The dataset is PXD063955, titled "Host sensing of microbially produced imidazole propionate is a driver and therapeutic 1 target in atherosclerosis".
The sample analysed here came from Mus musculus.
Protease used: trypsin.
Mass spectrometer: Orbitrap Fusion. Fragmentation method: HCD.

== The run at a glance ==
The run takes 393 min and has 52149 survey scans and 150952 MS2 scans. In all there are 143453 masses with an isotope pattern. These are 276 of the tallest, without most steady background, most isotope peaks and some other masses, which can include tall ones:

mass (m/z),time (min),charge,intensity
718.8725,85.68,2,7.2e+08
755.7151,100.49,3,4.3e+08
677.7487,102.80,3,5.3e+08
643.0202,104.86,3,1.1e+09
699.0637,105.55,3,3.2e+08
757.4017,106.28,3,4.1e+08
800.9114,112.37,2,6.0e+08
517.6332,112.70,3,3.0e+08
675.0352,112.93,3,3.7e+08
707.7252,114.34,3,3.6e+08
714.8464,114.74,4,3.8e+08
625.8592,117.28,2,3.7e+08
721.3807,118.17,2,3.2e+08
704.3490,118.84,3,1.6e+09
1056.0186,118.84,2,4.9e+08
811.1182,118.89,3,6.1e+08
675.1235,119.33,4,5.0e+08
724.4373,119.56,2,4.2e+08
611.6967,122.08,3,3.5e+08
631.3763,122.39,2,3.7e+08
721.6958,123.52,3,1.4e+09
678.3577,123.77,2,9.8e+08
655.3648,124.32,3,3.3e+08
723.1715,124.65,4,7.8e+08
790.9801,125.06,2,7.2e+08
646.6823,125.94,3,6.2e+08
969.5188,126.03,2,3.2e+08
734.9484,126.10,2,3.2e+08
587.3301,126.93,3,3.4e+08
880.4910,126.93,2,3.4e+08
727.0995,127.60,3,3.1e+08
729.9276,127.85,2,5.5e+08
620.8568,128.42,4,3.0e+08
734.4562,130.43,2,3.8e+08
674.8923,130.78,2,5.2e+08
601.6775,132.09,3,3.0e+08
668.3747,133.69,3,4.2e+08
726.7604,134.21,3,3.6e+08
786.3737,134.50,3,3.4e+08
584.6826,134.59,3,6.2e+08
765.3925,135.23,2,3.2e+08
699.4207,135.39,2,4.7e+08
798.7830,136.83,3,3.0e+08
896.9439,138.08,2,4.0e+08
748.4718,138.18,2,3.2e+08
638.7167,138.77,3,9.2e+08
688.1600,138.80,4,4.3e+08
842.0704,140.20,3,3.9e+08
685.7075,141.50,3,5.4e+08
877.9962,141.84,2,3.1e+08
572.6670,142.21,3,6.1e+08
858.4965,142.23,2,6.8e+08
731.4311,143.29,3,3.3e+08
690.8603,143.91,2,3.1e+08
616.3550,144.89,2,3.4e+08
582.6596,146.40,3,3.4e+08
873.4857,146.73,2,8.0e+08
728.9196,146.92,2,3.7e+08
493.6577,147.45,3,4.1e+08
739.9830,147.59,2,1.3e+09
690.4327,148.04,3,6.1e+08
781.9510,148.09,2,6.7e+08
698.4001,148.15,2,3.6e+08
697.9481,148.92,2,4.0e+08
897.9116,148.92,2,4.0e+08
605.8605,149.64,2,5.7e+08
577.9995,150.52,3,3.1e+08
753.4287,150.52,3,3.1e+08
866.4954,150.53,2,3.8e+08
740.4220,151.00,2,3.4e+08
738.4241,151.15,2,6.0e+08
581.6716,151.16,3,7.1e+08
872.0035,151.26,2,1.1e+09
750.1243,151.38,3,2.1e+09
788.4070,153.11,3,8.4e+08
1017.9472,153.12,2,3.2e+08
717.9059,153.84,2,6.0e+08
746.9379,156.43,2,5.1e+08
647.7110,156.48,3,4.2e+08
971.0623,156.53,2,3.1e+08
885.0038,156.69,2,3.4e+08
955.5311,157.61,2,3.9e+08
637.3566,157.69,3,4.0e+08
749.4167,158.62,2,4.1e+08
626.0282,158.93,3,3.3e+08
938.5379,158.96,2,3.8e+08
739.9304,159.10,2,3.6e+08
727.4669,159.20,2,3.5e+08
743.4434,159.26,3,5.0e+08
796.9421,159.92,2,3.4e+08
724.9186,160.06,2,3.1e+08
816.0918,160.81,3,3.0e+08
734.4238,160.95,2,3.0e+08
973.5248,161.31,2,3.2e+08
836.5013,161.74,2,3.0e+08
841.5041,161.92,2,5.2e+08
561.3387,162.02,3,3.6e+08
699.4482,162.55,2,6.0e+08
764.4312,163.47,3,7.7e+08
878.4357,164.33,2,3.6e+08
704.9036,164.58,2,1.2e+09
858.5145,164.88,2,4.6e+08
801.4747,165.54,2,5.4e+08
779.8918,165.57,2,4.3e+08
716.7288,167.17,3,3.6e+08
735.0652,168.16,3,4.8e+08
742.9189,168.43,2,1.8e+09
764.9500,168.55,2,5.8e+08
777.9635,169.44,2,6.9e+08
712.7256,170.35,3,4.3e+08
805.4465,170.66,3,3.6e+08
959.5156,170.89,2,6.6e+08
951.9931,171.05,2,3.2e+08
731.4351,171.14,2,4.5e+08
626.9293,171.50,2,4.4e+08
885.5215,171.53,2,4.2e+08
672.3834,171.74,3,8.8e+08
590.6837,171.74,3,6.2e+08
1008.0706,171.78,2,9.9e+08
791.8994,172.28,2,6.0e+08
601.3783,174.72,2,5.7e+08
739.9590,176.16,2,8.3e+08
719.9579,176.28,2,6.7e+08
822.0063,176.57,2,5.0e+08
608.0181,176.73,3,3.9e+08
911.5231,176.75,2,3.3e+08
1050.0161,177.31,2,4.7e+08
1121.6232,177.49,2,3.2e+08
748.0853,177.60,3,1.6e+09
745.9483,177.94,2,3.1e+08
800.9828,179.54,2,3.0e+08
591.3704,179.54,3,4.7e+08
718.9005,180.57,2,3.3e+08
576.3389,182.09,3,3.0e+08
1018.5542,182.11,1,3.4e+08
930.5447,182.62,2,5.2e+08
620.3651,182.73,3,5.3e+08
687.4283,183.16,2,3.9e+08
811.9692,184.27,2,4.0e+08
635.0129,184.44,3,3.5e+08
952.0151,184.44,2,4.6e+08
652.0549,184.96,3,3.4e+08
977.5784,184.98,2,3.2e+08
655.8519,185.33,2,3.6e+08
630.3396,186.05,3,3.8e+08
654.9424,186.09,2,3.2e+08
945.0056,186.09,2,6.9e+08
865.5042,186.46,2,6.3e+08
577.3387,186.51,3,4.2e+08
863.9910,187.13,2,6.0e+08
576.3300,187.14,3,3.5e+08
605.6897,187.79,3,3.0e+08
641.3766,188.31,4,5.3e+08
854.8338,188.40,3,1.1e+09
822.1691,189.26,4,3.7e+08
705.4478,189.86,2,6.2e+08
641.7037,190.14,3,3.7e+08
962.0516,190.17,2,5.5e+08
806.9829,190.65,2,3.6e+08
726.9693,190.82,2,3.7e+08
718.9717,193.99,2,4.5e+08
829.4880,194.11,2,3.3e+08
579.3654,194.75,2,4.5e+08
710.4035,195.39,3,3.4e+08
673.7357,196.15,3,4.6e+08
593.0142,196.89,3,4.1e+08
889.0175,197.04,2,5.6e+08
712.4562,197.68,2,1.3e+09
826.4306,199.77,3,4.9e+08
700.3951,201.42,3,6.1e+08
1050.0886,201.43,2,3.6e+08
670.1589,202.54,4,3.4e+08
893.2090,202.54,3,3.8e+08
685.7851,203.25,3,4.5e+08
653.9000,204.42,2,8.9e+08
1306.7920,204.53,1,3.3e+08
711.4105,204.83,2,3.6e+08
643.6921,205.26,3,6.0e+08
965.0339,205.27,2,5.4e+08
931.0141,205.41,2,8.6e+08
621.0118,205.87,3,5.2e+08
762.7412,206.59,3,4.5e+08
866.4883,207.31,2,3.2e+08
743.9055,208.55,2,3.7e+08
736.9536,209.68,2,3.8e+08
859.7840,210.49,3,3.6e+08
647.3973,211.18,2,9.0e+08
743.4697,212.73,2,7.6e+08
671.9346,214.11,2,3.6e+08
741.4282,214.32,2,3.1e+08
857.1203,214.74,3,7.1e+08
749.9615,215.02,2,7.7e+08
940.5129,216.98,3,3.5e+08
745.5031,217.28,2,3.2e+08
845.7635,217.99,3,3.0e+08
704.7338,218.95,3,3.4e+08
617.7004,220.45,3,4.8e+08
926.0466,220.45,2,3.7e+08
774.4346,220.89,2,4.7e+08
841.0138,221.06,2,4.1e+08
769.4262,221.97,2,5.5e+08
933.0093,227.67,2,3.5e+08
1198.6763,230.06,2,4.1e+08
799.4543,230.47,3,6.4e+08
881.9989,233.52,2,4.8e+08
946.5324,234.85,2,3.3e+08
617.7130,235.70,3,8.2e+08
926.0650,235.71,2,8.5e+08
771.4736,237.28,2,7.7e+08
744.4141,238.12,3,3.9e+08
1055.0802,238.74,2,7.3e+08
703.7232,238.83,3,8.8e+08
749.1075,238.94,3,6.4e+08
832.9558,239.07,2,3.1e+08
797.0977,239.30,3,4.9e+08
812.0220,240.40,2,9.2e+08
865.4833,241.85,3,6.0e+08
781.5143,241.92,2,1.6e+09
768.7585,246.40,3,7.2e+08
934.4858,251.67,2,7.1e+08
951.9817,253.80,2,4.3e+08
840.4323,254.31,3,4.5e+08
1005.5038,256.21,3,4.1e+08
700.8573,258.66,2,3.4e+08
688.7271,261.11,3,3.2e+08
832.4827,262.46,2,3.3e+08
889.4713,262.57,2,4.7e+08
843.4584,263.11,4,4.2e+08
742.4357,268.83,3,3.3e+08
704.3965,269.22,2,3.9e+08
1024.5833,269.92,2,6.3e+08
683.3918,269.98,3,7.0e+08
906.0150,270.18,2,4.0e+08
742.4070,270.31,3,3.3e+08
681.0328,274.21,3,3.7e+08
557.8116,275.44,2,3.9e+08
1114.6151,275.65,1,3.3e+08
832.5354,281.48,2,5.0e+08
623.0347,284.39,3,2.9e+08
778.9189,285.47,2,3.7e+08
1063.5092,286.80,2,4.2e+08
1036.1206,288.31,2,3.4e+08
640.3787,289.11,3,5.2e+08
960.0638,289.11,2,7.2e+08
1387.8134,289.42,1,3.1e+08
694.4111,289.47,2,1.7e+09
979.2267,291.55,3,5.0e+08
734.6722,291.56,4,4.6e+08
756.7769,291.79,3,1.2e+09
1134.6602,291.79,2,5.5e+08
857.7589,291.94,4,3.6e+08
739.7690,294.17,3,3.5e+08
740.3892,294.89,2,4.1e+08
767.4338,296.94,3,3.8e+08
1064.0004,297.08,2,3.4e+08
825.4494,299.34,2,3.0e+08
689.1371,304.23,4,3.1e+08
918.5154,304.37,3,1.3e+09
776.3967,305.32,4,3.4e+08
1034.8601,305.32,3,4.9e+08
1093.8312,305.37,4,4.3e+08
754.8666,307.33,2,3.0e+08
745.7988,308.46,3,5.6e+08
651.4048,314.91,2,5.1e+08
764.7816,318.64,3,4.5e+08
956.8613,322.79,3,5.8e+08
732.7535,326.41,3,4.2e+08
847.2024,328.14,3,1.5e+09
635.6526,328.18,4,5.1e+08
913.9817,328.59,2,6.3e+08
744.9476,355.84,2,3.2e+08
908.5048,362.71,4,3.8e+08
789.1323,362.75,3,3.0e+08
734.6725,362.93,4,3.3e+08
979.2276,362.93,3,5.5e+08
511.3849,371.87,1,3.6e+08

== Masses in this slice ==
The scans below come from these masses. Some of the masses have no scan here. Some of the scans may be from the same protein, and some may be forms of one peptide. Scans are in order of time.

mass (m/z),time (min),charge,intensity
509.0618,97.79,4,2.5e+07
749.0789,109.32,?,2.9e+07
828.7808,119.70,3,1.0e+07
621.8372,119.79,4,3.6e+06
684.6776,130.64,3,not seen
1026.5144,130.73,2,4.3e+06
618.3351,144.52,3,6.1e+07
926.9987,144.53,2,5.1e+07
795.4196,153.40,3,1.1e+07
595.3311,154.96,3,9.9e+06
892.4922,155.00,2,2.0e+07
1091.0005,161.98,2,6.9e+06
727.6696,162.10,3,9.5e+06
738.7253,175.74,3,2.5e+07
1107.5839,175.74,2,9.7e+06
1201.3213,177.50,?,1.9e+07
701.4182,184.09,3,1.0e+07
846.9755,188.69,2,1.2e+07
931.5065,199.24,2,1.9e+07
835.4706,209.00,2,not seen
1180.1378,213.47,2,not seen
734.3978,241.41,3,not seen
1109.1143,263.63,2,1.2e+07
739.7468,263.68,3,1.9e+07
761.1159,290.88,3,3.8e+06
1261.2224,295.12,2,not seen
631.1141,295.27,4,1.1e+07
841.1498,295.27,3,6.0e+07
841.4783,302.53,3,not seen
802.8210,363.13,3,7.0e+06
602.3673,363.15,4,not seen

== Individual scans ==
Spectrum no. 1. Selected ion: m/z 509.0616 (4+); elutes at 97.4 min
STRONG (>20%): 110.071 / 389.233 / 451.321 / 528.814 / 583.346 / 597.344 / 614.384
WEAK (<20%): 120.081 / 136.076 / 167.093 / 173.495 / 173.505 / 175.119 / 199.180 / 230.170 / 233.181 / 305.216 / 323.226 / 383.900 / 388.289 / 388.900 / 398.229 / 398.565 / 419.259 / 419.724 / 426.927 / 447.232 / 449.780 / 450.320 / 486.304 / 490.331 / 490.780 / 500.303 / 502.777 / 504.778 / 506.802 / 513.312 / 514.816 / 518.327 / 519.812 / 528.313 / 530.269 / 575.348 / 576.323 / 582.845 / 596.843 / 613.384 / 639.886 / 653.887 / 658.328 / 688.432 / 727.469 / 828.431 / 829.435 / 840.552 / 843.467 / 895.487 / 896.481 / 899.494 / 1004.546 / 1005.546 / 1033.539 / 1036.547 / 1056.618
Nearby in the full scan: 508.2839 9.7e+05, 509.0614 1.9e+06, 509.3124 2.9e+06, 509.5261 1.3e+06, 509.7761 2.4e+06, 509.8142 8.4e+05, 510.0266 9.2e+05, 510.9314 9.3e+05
Peptide: (tmtpro)-NVFTALRSLIYK(tmtpro) (tentative)
Fragment annotation: 614.384 = y2, 451.321 = y1, 727.469 = y3, 518.327 = b2, 419.259 = b1, 305.216 = intact tag, 136.076 = imm. Y, 840.552 = y4, 490.331 = a2, 120.081 = imm. F

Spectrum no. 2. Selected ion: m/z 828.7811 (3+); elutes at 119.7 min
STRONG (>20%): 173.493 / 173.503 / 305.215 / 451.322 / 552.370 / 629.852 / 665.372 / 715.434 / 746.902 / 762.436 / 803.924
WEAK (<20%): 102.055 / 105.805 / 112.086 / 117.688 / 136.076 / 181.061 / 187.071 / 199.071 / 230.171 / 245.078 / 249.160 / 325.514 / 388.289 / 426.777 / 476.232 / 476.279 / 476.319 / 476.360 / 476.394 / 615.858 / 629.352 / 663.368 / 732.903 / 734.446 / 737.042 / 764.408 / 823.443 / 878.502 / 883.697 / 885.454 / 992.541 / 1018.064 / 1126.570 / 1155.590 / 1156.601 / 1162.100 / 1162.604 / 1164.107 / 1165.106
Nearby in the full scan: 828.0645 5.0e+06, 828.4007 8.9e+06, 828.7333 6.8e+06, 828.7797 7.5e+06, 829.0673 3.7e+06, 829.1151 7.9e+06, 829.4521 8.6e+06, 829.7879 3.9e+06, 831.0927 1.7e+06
Peptide: (tmtpro)-K(tmtpro)DYNEAYNYYTK(tmtpro) (firm)
Fragment annotation: 665.372 = b6++, 629.852 = b5++, 552.370 = y2, 746.902 = b7++, 451.322 = y1, 715.434 = y3, 803.924 = b8++, 305.215 = intact tag, 426.777 = b2++, 885.454 = b9++, 136.076 = imm. Y, 992.541 = y5, 878.502 = y4, 102.055 = imm. E

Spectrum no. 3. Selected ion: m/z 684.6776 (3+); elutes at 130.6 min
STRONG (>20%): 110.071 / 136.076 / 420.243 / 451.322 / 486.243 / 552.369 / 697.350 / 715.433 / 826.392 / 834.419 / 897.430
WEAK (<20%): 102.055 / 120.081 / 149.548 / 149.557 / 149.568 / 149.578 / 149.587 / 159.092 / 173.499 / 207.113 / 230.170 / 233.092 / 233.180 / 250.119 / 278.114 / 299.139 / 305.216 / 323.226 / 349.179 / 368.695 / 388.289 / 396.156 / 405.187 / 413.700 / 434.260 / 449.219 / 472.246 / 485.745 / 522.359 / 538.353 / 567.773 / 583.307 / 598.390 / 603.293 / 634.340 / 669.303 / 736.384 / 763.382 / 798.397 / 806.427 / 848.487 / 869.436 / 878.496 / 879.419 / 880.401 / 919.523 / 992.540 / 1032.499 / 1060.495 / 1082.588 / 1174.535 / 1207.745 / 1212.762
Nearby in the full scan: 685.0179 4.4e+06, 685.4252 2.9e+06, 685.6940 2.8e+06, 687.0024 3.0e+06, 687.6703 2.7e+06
Relative to scan 2, this peptide measures about 432.31 Da lighter. The peaks in common include that scan's y1, y2, y3, y4 and y5.
Peptide: (tmtpro)-DYNEAYNYYTK(tmtpro) (firm)
Fragment annotation: 136.076 = imm. Y, 897.430 = b5, 451.322 = y1, 552.369 = y2, 826.392 = b4, 697.350 = b3, 715.433 = y3, 420.243 = b1, 278.114 = int. YN, 583.307 = b2, 1060.495 = b6, 250.119 = int. YN-CO, 798.397 = a4, 1174.535 = b7, 305.216 = intact tag, 102.055 = imm. E, 878.496 = y4, 869.436 = a5, 880.401 = b5-NH3, 1032.499 = a6, 992.540 = y5, 879.419 = b5-H2O
Probable second peptide in the scan: (tmtpro)-DVDEAHYAYSFK(tmtpro)/3 at m/z 685.02, with 598.390 = y2, 634.340 = b3, 763.382 = b4, 834.419 = b5, 848.487 = y4, 919.523 = y5, 1082.588 = y6

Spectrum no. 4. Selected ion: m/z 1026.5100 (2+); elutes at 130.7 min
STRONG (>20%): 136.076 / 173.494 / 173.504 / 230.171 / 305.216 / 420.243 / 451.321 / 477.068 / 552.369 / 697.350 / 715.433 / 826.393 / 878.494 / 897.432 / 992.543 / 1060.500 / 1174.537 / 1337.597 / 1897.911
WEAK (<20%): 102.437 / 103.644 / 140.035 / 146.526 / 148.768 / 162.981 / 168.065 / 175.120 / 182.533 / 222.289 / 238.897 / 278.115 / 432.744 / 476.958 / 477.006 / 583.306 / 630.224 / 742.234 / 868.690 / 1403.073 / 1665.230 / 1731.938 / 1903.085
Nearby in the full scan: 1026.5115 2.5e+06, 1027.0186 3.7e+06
Same neutral mass as scan 3, at another charge and at about the same time. The peaks in common include scan 3's b5, b6, b7, y1, y2, y3, y4 and y5.
Peptide: (tmtpro)-DYNEAYNYYTK(tmtpro) (good)
Fragment annotation: 1174.537 = b7, 552.369 = y2, 897.432 = b5, 826.393 = b4, 420.243 = b1, 451.321 = y1, 1060.500 = b6, 715.433 = y3, 1337.597 = b8, 697.350 = b3, 878.494 = y4, 992.543 = y5, 305.216 = intact tag, 136.076 = imm. Y, 583.306 = b2, 278.115 = int. YN

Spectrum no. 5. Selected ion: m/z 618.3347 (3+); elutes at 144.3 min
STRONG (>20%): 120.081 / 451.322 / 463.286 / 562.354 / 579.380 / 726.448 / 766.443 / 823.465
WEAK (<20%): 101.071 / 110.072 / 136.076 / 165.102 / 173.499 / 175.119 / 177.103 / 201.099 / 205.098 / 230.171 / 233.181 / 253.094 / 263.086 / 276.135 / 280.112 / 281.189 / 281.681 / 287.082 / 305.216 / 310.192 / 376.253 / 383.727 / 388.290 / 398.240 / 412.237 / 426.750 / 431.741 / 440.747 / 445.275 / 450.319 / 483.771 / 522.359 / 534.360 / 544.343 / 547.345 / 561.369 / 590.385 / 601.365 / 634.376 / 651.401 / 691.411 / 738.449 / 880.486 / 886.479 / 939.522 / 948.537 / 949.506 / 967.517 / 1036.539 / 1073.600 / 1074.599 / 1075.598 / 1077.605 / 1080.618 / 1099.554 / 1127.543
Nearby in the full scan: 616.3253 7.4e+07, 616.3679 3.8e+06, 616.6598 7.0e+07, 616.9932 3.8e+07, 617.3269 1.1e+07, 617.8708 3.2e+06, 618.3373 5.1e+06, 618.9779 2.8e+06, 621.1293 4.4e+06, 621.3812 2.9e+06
Peptide: (tmtpro)-ASVGFGGSC(cam)FQK(tmtpro) (firm)
Fragment annotation: 451.322 = y1, 120.081 = imm. F, 562.354 = b3, 579.380 = y2, 726.448 = y3, 766.443 = b5, 463.286 = b2, 823.465 = b6, 376.253 = b1, 880.486 = b7, 305.216 = intact tag, 738.449 = a5, 949.506 = b8-H2O, 967.517 = b8, 544.343 = b3-H2O, 281.681 = y2-NH3++, 561.369 = y2-H2O, 886.479 = y4, 939.522 = a8, 534.360 = a3, 445.275 = b2-H2O, 1099.554 = a9, 177.103 = int. GF-CO, 205.098 = int. GF, 276.135 = int. FQ, 101.071 = imm. Q, 1127.543 = b9, 601.365 = b4-H2O

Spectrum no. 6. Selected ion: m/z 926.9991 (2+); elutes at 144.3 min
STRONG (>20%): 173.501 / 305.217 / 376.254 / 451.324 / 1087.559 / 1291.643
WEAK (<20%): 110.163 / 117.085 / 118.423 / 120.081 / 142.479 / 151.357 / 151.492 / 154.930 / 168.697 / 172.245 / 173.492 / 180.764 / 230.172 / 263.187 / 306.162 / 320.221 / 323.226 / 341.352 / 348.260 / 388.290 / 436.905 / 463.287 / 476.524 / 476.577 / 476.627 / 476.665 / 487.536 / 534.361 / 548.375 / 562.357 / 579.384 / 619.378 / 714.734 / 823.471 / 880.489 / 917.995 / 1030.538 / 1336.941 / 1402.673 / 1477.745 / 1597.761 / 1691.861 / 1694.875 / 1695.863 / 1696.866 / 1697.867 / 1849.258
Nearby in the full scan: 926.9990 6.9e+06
The same neutral mass as scan 5, in a different charge state and at about the same time. Shared peaks include scan 5's b1, b2, b3, b6, b7, y1 and y2.
Peptide: (tmtpro)-ASVGFGGSC(cam)FQK(tmtpro) (firm)
Fragment annotation: 451.324 = y1, 376.254 = b1, 305.217 = intact tag, 1087.559 = y7, 1291.643 = y9, 463.287 = b2, 562.357 = b3, 534.361 = a3, 619.378 = b4, 1477.745 = y11, 1402.673 = b11, 579.384 = y2, 1030.538 = y6, 823.471 = b6, 917.995 = precursor-H2O++, 880.489 = b7, 348.260 = a1, 120.081 = imm. F

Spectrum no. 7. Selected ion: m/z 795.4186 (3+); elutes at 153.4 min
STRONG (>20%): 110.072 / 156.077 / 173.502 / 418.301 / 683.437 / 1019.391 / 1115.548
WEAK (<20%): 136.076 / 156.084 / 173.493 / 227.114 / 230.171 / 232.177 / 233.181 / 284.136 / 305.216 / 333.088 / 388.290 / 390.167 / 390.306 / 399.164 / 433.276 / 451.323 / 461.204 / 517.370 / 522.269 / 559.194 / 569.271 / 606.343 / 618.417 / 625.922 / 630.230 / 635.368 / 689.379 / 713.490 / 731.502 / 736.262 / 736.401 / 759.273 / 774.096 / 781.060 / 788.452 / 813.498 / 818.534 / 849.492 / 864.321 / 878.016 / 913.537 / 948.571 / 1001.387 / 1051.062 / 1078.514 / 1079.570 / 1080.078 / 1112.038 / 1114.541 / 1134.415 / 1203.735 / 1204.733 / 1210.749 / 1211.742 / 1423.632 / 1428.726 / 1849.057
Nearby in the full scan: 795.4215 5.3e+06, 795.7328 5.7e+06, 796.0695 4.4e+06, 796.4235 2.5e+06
Peptide: (tmtpro)-LVTISK(tmtpro)DPYEAC(cam)DGAH (firm)
Fragment annotation: 156.077 = y1, 683.437 = b7++, 110.072 = imm. H, 1019.391 = y9, 418.301 = b1, 284.136 = y3, 517.370 = b2, 305.216 = intact tag, 618.417 = b3, 878.016 = b10++, 227.114 = y2, 559.194 = y5, 630.230 = y6, 731.502 = b4, 390.306 = a1, 625.922 = b6++, 399.164 = y4, 1051.062 = b13++, 913.537 = b11++, 813.498 = b9++, 635.368 = int. SK(tmtpro)D, 333.088 = int. C(cam)DG, 461.204 = int. PYEA, 136.076 = imm. Y, 736.262 = int. PYEAC(cam)D, 759.273 = y7, 1001.387 = y9-H2O, 713.490 = b4-H2O, 390.167 = int. PYE, 1079.570 = b14++, 1134.415 = y10, 818.534 = b5

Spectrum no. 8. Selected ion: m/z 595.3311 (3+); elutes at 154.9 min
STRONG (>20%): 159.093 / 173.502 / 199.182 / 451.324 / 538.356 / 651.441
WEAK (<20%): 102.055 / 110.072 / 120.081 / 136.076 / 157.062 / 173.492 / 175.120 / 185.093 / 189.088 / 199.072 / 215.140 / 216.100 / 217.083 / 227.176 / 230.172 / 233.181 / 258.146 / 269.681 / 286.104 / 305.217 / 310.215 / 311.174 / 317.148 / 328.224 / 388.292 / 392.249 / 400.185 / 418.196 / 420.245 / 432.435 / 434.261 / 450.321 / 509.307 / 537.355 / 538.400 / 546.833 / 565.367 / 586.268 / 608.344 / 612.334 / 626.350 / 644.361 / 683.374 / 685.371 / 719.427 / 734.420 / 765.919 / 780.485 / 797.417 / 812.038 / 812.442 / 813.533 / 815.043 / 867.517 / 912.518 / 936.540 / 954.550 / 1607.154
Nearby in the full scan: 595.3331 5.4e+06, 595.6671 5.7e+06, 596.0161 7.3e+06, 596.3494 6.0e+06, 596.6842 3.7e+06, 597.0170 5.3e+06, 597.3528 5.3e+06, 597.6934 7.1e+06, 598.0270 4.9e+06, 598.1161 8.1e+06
Peptide: ILTTNTWSSELSK(tmtpro) (firm)
Fragment annotation: 538.356 = y2, 451.324 = y1, 159.093 = imm. W, 651.441 = y3, 199.182 = a2, 227.176 = b2, 305.217 = intact tag, 102.055 = imm. E, 954.550 = y6, 217.083 = int. SE, 317.148 = int. TTN, 199.072 = int. SE-H2O, 269.681 = y2++, 216.100 = int. TN, 780.485 = y4, 626.350 = b6-H2O, 612.334 = y8-H2O++, 215.140 = int. LT, 189.088 = int. SE-CO, 328.224 = b3, 867.517 = y5, 936.540 = y6-H2O, 644.361 = b6, 812.442 = b7-H2O, 310.215 = b3-H2O, 418.196 = int. TTNT, 434.261 = y5++

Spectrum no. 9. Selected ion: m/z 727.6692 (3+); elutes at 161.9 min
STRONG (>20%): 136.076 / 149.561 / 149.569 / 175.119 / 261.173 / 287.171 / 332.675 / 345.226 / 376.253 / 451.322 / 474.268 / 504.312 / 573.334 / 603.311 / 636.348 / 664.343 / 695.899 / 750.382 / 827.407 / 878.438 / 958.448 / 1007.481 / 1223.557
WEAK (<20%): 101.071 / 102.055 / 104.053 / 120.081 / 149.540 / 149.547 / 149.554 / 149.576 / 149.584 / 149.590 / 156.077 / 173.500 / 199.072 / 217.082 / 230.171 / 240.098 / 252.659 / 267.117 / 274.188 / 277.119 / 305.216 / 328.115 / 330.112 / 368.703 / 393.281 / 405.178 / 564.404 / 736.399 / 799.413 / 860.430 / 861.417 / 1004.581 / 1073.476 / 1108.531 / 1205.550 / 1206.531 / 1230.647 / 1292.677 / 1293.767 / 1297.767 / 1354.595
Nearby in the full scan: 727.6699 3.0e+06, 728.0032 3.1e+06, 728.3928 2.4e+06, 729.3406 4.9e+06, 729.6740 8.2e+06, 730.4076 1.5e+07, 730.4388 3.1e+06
Peptide: (tmtpro)-AQC(cam)YMDTEQFEEAVR (firm)
Fragment annotation: 136.076 = imm. Y, 664.343 = b3, 504.312 = b2, 827.407 = b4, 878.438 = y7, 175.119 = y1, 376.253 = b1, 750.382 = y6, 1223.557 = y10, 603.311 = y5, 474.268 = y4, 1007.481 = y8, 345.226 = y3, 636.348 = a3, 958.448 = b5, 120.081 = imm. F, 1108.531 = y9, 1073.476 = b6, 799.413 = a4, 104.053 = imm. M, 861.417 = y7-NH3, 305.216 = intact tag, 1354.595 = y11, 101.071 = imm. Q, 217.082 = int. DT, 277.119 = int. FE, 1205.550 = y10-H2O, 274.188 = y2, 102.055 = imm. E, 1206.531 = y10-NH3, 199.072 = int. DT-H2O, 405.178 = int. EQF, 860.430 = y7-H2O

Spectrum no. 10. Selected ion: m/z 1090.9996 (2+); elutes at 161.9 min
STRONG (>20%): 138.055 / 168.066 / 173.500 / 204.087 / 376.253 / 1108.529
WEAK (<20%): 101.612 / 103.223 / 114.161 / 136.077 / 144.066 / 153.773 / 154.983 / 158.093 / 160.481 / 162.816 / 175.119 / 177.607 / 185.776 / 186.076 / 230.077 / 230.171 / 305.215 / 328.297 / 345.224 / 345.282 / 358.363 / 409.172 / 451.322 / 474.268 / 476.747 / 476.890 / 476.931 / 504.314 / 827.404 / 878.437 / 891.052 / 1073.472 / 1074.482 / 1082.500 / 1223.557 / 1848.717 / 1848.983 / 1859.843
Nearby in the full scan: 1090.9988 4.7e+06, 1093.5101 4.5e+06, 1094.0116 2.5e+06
Same neutral mass as scan 9, at another charge and at about the same time. The peaks in common include scan 9's b4, b6, y1, y3, y4, y7, y9 and y10.
Peptide: (tmtpro)-AQC(cam)YMDTEQFEEAVR (firm)
Fragment annotation: 376.253 = b1, 1108.529 = y9, 175.119 = y1, 305.215 = intact tag, 827.404 = b4, 345.224 = y3, 504.314 = b2, 1082.500 = precursor-NH3++, 878.437 = y7, 1223.557 = y10, 1073.472 = b6, 474.268 = y4, 136.077 = imm. Y, 158.093 = y1-NH3

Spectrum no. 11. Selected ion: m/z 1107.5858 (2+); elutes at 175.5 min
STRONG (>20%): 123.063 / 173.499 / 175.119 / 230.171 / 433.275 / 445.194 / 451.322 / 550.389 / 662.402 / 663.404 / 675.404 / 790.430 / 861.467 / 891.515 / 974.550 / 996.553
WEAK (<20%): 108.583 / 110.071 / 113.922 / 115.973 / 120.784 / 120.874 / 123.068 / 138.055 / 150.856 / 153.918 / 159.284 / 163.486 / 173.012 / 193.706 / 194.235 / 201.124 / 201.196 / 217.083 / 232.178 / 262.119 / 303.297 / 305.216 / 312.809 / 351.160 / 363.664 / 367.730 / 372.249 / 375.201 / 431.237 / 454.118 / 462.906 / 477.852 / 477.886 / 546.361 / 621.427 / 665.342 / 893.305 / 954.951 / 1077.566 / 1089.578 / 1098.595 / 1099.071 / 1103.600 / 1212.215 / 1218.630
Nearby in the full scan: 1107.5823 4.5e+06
Peptide: (tmtpro)-QLEDAIEDC(cam)TNAVK(tmtpro) (firm)
Fragment annotation: 451.322 = y1, 433.275 = b1, 790.430 = b4, 861.467 = b5, 974.550 = b6, 550.389 = y2, 675.404 = b3, 996.553 = y6, 1098.595 = precursor-H2O++, 1099.071 = precursor-NH3++, 1103.600 = b7, 1218.630 = b8, 621.427 = y3, 546.361 = b2, 305.216 = intact tag

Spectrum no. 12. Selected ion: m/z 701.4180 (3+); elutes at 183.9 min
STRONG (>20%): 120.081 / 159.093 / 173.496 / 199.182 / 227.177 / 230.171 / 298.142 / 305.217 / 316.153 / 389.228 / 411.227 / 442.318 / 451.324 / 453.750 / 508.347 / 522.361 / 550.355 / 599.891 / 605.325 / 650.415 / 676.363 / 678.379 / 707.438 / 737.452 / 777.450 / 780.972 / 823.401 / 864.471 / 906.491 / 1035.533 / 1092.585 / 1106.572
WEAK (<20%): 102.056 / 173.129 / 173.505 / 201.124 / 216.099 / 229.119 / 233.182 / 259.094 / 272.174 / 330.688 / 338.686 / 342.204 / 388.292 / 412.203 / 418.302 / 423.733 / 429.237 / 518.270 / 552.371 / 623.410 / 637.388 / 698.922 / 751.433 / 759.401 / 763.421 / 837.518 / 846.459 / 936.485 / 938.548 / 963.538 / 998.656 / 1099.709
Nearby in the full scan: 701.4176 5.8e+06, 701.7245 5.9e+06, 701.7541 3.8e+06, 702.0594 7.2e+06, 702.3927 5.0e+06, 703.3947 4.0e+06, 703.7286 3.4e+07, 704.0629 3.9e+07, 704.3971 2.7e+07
Peptide: IIDSLFNTVTDK(tmtpro)K(tmtpro) (firm)
Fragment annotation: 451.324 = y1, 120.081 = imm. F, 199.182 = a2, 780.972 = y8++, 298.142 = int. IDS-H2O, 707.438 = y7++, 227.177 = b2, 550.355 = y4++, 599.891 = y5++, 650.415 = y6++, 316.153 = int. IDS, 442.318 = y2++, 411.227 = b4-H2O, 305.217 = intact tag, 1099.709 = y4, 429.237 = b4, 938.548 = y11++, 837.518 = y9++, 342.204 = b3, 698.922 = y7-NH3++, 998.656 = y3

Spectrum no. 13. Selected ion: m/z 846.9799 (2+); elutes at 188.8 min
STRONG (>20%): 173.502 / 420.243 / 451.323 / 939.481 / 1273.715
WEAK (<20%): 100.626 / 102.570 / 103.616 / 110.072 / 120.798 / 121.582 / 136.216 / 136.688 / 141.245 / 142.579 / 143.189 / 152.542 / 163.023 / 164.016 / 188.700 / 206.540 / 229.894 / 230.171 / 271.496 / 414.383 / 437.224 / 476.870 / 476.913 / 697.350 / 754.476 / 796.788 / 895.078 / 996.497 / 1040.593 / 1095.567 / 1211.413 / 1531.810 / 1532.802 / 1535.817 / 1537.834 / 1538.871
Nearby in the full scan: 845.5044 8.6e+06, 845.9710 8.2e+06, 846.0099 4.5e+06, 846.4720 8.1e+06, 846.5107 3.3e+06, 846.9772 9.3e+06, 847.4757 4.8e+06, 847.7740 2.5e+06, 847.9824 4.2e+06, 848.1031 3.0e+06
Peptide: (tmtpro)-N(deam)GGIYEGVFK(tmtpro) (good)
Fragment annotation: 420.243 = b1, 1273.715 = y9, 451.323 = y1, 939.481 = b6, 996.497 = b7, 754.476 = y4, 1095.567 = b8

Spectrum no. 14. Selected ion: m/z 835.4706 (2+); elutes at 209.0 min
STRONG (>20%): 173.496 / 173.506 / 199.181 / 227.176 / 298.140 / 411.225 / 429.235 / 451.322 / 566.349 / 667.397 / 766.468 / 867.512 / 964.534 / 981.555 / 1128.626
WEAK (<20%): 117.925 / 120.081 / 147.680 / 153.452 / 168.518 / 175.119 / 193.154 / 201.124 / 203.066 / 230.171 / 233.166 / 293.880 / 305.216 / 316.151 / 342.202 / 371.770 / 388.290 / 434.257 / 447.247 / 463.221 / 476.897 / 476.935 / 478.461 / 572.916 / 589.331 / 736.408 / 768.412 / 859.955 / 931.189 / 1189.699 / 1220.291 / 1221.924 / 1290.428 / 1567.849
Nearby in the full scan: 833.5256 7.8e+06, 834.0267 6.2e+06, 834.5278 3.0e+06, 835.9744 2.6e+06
Against scan 12, the neutral mass is about 432.31 Da lighter. Recurring here: that scan's b2, b3, b4 and y1. Moved by the same mass: scan 12's y3 to 566.349 (y2 here), y4 to 667.397 (y3 here).
Peptide: IIDSLFNTVTDK(tmtpro) (firm)
Fragment annotation: 451.322 = y1, 667.397 = y3, 298.140 = int. IDS-H2O, 1128.626 = y7, 566.349 = y2, 411.225 = b4-H2O, 867.512 = y5, 199.181 = a2, 981.555 = y6, 227.176 = b2, 766.468 = y4, 964.534 = y6-NH3, 429.235 = b4, 305.216 = intact tag, 316.151 = int. IDS, 120.081 = imm. F, 203.066 = int. DS, 463.221 = int. DSLF, 201.124 = int. SL, 342.202 = b3

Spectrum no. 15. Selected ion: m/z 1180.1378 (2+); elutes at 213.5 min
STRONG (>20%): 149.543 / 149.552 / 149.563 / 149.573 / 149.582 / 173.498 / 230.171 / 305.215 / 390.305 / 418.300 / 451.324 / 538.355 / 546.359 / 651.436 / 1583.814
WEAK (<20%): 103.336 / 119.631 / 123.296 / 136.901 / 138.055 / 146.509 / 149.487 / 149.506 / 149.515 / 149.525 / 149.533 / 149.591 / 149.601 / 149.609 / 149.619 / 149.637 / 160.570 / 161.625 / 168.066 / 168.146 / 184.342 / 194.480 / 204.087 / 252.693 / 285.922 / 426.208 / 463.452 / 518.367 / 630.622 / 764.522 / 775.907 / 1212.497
Peptide: (tmtpro)-LQPSSTSESMDQLLSK(tmtpro) (good)
Fragment annotation: 546.359 = b2, 418.300 = b1, 451.324 = y1, 538.355 = y2, 305.215 = intact tag, 651.436 = y3, 390.305 = a1, 764.522 = y4, 518.367 = a2

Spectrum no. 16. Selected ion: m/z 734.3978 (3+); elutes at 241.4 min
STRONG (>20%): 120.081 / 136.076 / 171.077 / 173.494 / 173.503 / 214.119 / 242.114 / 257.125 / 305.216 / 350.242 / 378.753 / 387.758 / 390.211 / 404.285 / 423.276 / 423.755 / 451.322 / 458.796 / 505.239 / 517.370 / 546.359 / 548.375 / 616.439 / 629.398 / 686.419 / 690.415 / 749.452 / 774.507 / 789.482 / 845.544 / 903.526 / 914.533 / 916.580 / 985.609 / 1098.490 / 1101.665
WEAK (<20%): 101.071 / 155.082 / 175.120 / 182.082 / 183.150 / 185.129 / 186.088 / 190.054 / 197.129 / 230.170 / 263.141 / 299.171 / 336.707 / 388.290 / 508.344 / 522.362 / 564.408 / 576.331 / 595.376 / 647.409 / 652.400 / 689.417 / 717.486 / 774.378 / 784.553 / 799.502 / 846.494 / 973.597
Peptide: (ac)-AGAAPTTAFGQAVIGPPGSGK(tmtpro) (good)
Fragment annotation: 451.322 = y1, 242.114 = b3, 423.755 = y6++, 749.452 = y5, 171.077 = b2, 903.526 = y7, 120.081 = imm. F, 214.119 = a3, 305.216 = intact tag, 257.125 = int. GQA, 508.344 = y2, 101.071 = imm. Q, 652.400 = y4, 595.376 = y3, 299.171 = int. QAV

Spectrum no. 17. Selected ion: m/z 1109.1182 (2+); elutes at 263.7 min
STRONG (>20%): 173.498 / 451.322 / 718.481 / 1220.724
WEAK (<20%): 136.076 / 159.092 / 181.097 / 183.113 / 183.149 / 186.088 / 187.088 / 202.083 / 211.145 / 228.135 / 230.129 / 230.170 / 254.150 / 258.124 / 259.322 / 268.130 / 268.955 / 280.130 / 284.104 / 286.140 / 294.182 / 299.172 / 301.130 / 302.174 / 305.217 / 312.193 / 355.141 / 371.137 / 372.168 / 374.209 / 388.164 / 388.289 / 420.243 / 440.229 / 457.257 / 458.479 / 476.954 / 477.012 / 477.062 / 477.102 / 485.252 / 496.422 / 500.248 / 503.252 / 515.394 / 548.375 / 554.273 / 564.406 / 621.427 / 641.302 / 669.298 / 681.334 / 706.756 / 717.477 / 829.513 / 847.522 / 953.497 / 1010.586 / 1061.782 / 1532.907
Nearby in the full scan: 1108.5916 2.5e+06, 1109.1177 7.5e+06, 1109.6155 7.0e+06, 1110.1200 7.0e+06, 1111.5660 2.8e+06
Peptide: INAWNSPTLPIYEPGLK(tmtpro) (firm)
Fragment annotation: 718.481 = y4, 1220.724 = y8, 451.322 = y1, 299.172 = b3, 228.135 = b2, 1010.586 = y6, 847.522 = y5, 829.513 = y5-H2O, 159.092 = imm. W, 372.168 = int. NAW, 183.149 = int. LP-CO, 564.406 = y2, 503.252 = int. PIYE, 258.124 = int. AW, 294.182 = int. PTL-H2O, 621.427 = y3, 301.130 = int. WN, 202.083 = int. NS, 211.145 = int. LP, 457.257 = a4, 669.298 = b6-NH3, 388.164 = int. WNS, 186.088 = int. NA, 268.130 = int. SPT-H2O, 374.209 = int. PIY, 230.129 = int. AW-CO, 485.252 = b4, 136.076 = imm. Y, 312.193 = int. PTL, 286.140 = int. SPT, 305.217 = intact tag

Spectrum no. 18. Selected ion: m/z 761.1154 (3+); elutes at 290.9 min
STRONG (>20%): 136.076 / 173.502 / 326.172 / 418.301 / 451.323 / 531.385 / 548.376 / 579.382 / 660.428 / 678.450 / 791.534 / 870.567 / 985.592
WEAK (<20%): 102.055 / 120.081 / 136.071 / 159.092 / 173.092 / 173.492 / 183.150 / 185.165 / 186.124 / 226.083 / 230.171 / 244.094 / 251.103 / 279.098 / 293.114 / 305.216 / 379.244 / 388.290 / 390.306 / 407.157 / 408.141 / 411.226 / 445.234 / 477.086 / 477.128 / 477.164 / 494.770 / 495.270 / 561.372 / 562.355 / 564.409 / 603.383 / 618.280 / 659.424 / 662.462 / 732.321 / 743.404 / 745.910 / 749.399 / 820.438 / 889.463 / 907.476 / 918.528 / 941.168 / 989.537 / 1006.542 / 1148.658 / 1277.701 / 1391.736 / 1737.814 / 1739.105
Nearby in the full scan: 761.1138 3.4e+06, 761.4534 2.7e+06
Peptide: (tmtpro)-LIEPLDYENVIVQK(tmtpro) (firm)
Fragment annotation: 660.428 = b3, 985.592 = b6, 451.323 = y1, 136.076 = imm. Y, 418.301 = b1, 579.382 = y2, 326.172 = int. PLD, 678.450 = y3, 531.385 = b2, 870.567 = b5, 791.534 = y4, 251.103 = int. DY-CO, 305.216 = intact tag, 390.306 = a1, 293.114 = int. YE, 562.355 = y2-NH3, 1148.658 = b7, 732.321 = int. PLDYEN, 1277.701 = b8, 1391.736 = b9, 226.083 = int. EN-H2O, 408.141 = int. DYE, 279.098 = int. DY, 618.280 = int. PLDYE, 561.372 = y2-H2O, 407.157 = int. YEN, 244.094 = int. EN, 102.055 = imm. E

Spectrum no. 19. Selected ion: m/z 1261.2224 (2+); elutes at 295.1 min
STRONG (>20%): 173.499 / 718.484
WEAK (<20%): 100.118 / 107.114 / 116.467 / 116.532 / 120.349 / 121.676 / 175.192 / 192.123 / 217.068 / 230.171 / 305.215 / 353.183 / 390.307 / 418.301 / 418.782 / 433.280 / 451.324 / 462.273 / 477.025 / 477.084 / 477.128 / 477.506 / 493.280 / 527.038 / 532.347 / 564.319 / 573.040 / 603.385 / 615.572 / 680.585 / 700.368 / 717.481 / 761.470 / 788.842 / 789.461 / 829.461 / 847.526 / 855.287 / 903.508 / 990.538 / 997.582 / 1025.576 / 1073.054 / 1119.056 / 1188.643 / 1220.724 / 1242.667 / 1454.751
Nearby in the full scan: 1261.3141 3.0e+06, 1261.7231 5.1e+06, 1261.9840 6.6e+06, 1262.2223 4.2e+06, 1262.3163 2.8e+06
Compared with scan 17, this peptide measures about 304.21 Da heavier. Recurring here: scan 17's y1, y4, y5 and y8. Shifted by that mass: that scan's b2 to 532.347, b3 to 603.385, b4 to 789.461.
Peptide: (tmtpro)-INAWNSPTLPIYEPGLK(tmtpro) (firm)
Fragment annotation: 718.484 = y4, 451.324 = y1, 903.508 = b5, 1220.724 = y8, 789.461 = b4, 532.347 = b2, 418.301 = b1, 603.385 = b3, 990.538 = b6, 847.526 = y5, 761.470 = a4, 305.215 = intact tag, 390.307 = a1, 1188.643 = b8
Probable second peptide in the scan: (tmtpro)-GAMPPAPVPPGTPAPPGPATMMPDGTLGLTPPTTER/3 at m/z 1261.32, with 433.280 = b2, 564.319 = b3, 700.368 = y6, 829.461 = b6, 1454.751 = y14

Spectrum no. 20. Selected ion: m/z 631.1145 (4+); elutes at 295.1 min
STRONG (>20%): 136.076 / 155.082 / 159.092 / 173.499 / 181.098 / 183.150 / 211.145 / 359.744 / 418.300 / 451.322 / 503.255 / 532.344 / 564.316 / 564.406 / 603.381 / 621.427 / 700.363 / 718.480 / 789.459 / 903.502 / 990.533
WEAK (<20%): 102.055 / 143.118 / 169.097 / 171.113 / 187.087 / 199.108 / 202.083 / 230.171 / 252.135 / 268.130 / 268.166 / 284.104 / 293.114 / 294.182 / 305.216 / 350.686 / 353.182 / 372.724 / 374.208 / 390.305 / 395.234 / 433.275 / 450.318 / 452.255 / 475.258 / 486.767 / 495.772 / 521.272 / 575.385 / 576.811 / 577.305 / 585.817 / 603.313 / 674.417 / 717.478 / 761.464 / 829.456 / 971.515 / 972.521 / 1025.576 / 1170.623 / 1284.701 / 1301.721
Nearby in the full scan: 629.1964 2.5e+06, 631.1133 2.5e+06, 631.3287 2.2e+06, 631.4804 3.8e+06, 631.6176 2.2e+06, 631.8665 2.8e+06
Same neutral mass as scan 19, at another charge and at about the same time. Recurring here: that scan's b1, b2, b3, b4, b5, b6, y1 and y4.
Peptide: (tmtpro)-INAWNSPTLPIYEPGLK(tmtpro) (firm)
Fragment annotation: 718.480 = y4, 603.381 = b3, 451.322 = y1, 159.092 = imm. W, 621.427 = y3, 359.744 = y4++, 136.076 = imm. Y, 183.150 = int. LP-CO, 532.344 = b2, 789.459 = b4, 564.406 = y2, 211.145 = int. LP, 155.082 = int. PG, 903.502 = b5, 990.533 = b6, 418.300 = b1, 181.098 = int. PT-H2O, 503.255 = int. PIYE, 374.208 = int. PIY, 972.521 = b6-H2O, 575.385 = a3, 293.114 = int. YE, 171.113 = int. GL, 305.216 = intact tag, 761.464 = a4, 390.305 = a1, 202.083 = int. NS, 199.108 = int. PT, 1170.623 = b8-H2O, 102.055 = imm. E, 268.166 = int. PGL, 143.118 = int. GL-CO, 1301.721 = b9, 1284.701 = b9-NH3

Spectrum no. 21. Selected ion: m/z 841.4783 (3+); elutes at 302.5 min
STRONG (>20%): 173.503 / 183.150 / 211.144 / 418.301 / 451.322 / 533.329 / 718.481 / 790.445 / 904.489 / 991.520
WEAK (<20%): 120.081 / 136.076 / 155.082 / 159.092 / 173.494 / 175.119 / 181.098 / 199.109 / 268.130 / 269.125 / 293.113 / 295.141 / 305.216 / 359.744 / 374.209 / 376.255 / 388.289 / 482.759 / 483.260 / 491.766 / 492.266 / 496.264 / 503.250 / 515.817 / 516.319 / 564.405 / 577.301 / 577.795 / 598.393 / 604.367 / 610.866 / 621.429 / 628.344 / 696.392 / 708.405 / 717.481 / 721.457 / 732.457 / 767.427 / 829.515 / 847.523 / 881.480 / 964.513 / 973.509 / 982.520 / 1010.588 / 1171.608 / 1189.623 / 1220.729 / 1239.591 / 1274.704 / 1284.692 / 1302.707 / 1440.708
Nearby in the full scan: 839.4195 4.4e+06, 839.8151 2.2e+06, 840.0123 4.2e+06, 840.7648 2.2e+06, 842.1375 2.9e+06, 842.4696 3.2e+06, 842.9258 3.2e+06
Against scan 19, this peptide measures about 0.98 Da heavier. Recurring here: scan 19's b1, y1, y4, y5 and y8. Shifted by that mass: that scan's b2 to 533.329, b3 to 604.367, b4 to 790.445, b5 to 904.489, b6 to 991.520.
Peptide: (tmtpro)-IN(deam)AWNSPTLPIYEPGLK(tmtpro) (firm)
Fragment annotation: 718.481 = y4, 451.322 = y1, 991.520 = b6, 533.329 = b2, 418.301 = b1, 211.144 = int. LP, 183.150 = int. LP-CO, 904.489 = b5, 790.445 = b4, 604.367 = b3, 621.429 = y3, 359.744 = y4++, 136.076 = imm. Y, 1220.729 = y8, 1171.608 = b8-H2O, 503.250 = int. PIYE, 1302.707 = b9, 181.098 = int. PT-H2O, 305.216 = intact tag, 564.405 = y2, 374.209 = int. PIY, 1010.588 = y6, 155.082 = int. PG, 973.509 = b6-H2O, 1284.692 = b9-H2O, 159.092 = imm. W, 1274.704 = a9, 829.515 = y5-H2O, 199.109 = int. PT, 1189.623 = b8, 610.866 = y8++, 293.113 = int. YE, 847.523 = y5

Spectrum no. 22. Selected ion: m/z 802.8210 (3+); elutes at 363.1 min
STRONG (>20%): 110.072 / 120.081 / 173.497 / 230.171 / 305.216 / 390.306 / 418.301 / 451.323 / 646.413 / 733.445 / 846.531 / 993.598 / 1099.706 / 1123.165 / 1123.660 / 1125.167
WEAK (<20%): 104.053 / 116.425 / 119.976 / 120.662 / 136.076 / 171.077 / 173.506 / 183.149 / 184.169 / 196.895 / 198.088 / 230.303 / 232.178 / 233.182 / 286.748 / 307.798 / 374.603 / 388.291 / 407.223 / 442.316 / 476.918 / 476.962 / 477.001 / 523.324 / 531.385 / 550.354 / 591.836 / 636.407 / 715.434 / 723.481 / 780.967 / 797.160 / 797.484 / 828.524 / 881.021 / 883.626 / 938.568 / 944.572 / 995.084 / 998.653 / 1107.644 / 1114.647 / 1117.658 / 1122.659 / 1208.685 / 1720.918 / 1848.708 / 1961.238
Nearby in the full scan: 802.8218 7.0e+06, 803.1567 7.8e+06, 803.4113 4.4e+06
Compared with scan 12, the neutral mass is about 304.21 Da heavier. The peaks in common include scan 12's y1, y2++, y3, y4, y4++ and y8++. Moved by the same mass: scan 12's b2 to 531.385, b3 to 646.413, b4 to 733.445.
Peptide: (tmtpro)-IIDSLFNTVTDK(tmtpro)K(tmtpro) (firm)
Fragment annotation: 418.301 = b1, 646.413 = b3, 305.216 = intact tag, 733.445 = b4, 451.323 = y1, 846.531 = b5, 120.081 = imm. F, 390.306 = a1, 993.598 = b6, 1099.706 = y4, 531.385 = b2, 995.084 = y12++, 1107.644 = b7, 442.316 = y2++, 998.653 = y3, 883.626 = y2, 881.021 = y10++, 780.967 = y8++, 550.354 = y4++, 828.524 = b5-H2O, 1208.685 = b8, 715.434 = b4-H2O

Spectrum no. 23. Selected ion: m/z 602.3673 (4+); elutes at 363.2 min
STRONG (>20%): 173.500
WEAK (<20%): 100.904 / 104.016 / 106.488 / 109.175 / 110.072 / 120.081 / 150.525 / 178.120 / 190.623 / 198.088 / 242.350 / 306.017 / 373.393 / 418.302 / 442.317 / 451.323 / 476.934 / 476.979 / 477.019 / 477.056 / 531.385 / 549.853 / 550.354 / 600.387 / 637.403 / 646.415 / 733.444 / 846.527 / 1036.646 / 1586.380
The same neutral mass as scan 22, at another charge and at about the same time. The peaks in common include that scan's b1, b2, b3, b4, b5, y1, y2++ and y4++.
Peptide: (tmtpro)-IIDSLFNTVTDK(tmtpro)K(tmtpro) (firm)
Fragment annotation: 733.444 = b4, 120.081 = imm. F, 550.354 = y4++, 451.323 = y1, 846.527 = b5, 418.302 = b1, 646.415 = b3, 442.317 = y2++, 531.385 = b2

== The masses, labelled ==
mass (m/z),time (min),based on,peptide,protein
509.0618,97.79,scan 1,(tmtpro)-NVFTALRSLIYK(tmtpro) (uncertain),"Dock9, if the peptide is right"
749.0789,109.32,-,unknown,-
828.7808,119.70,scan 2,(tmtpro)-K(tmtpro)DYNEAYNYYTK(tmtpro),Dnajc7
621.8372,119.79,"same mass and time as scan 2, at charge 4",(tmtpro)-K(tmtpro)DYNEAYNYYTK(tmtpro),Dnajc7
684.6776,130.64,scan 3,(tmtpro)-DYNEAYNYYTK(tmtpro),Dnajc7
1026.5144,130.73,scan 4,(tmtpro)-DYNEAYNYYTK(tmtpro),Dnajc7
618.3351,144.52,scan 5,(tmtpro)-ASVGFGGSC(cam)FQK(tmtpro),Ugdh
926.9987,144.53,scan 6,(tmtpro)-ASVGFGGSC(cam)FQK(tmtpro),Ugdh
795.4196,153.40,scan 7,(tmtpro)-LVTISK(tmtpro)DPYEAC(cam)DGAH,Ugdh
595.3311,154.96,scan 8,ILTTNTWSSELSK(tmtpro),Ugdh
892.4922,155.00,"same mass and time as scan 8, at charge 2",ILTTNTWSSELSK(tmtpro),Ugdh
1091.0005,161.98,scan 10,(tmtpro)-AQC(cam)YMDTEQFEEAVR,Dnajc7
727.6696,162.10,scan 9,(tmtpro)-AQC(cam)YMDTEQFEEAVR,Dnajc7
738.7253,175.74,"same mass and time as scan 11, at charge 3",(tmtpro)-QLEDAIEDC(cam)TNAVK(tmtpro),Dnajc7
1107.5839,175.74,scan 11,(tmtpro)-QLEDAIEDC(cam)TNAVK(tmtpro),Dnajc7
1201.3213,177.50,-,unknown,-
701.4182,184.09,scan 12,IIDSLFNTVTDK(tmtpro)K(tmtpro),Ugdh
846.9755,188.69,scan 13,(tmtpro)-N(deam)GGIYEGVFK(tmtpro),Atxn2
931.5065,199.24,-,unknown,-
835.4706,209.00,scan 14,IIDSLFNTVTDK(tmtpro),Ugdh
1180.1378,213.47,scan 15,(tmtpro)-LQPSSTSESMDQLLSK(tmtpro),Atxn2
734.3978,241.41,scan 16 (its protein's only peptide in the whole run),(ac)-AGAAPTTAFGQAVIGPPGSGK(tmtpro),Gpn2 (rests on one peptide)
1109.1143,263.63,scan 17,INAWNSPTLPIYEPGLK(tmtpro),Ugdh
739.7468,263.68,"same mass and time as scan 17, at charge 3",INAWNSPTLPIYEPGLK(tmtpro),Ugdh
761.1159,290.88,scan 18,(tmtpro)-LIEPLDYENVIVQK(tmtpro),Dock9
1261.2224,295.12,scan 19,(tmtpro)-INAWNSPTLPIYEPGLK(tmtpro),Ugdh
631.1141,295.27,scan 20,(tmtpro)-INAWNSPTLPIYEPGLK(tmtpro),Ugdh
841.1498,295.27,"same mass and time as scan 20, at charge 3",(tmtpro)-INAWNSPTLPIYEPGLK(tmtpro),Ugdh
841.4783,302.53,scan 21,(tmtpro)-IN(deam)AWNSPTLPIYEPGLK(tmtpro),Ugdh
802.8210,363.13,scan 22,(tmtpro)-IIDSLFNTVTDK(tmtpro)K(tmtpro),Ugdh
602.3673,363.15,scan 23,(tmtpro)-IIDSLFNTVTDK(tmtpro)K(tmtpro),Ugdh

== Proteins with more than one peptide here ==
- Scans 2, 3, 4, 9, 10 and 11: 4 peptides of DnaJ homolog subfamily C member 7 (Dnajc7, Q9QYI3). These scans cover residues 42-53, 309-322 and 335-349 of its 494 residues.
- Scans 5, 6, 7, 8, 12, 14, 17, 19, 20, 21, 22 and 23: 6 peptides of UDP-glucose 6-dehydrogenase (Ugdh, O70475). These scans cover residues 42-58, 208-220, 268-279, 318-330 and 394-409 of its 493 residues.
- Scans 13 and 15: 2 peptides of Ataxin-2 (Atxn2, O70305). These scans cover residues 256-265 and 775-790 of its 1285 residues.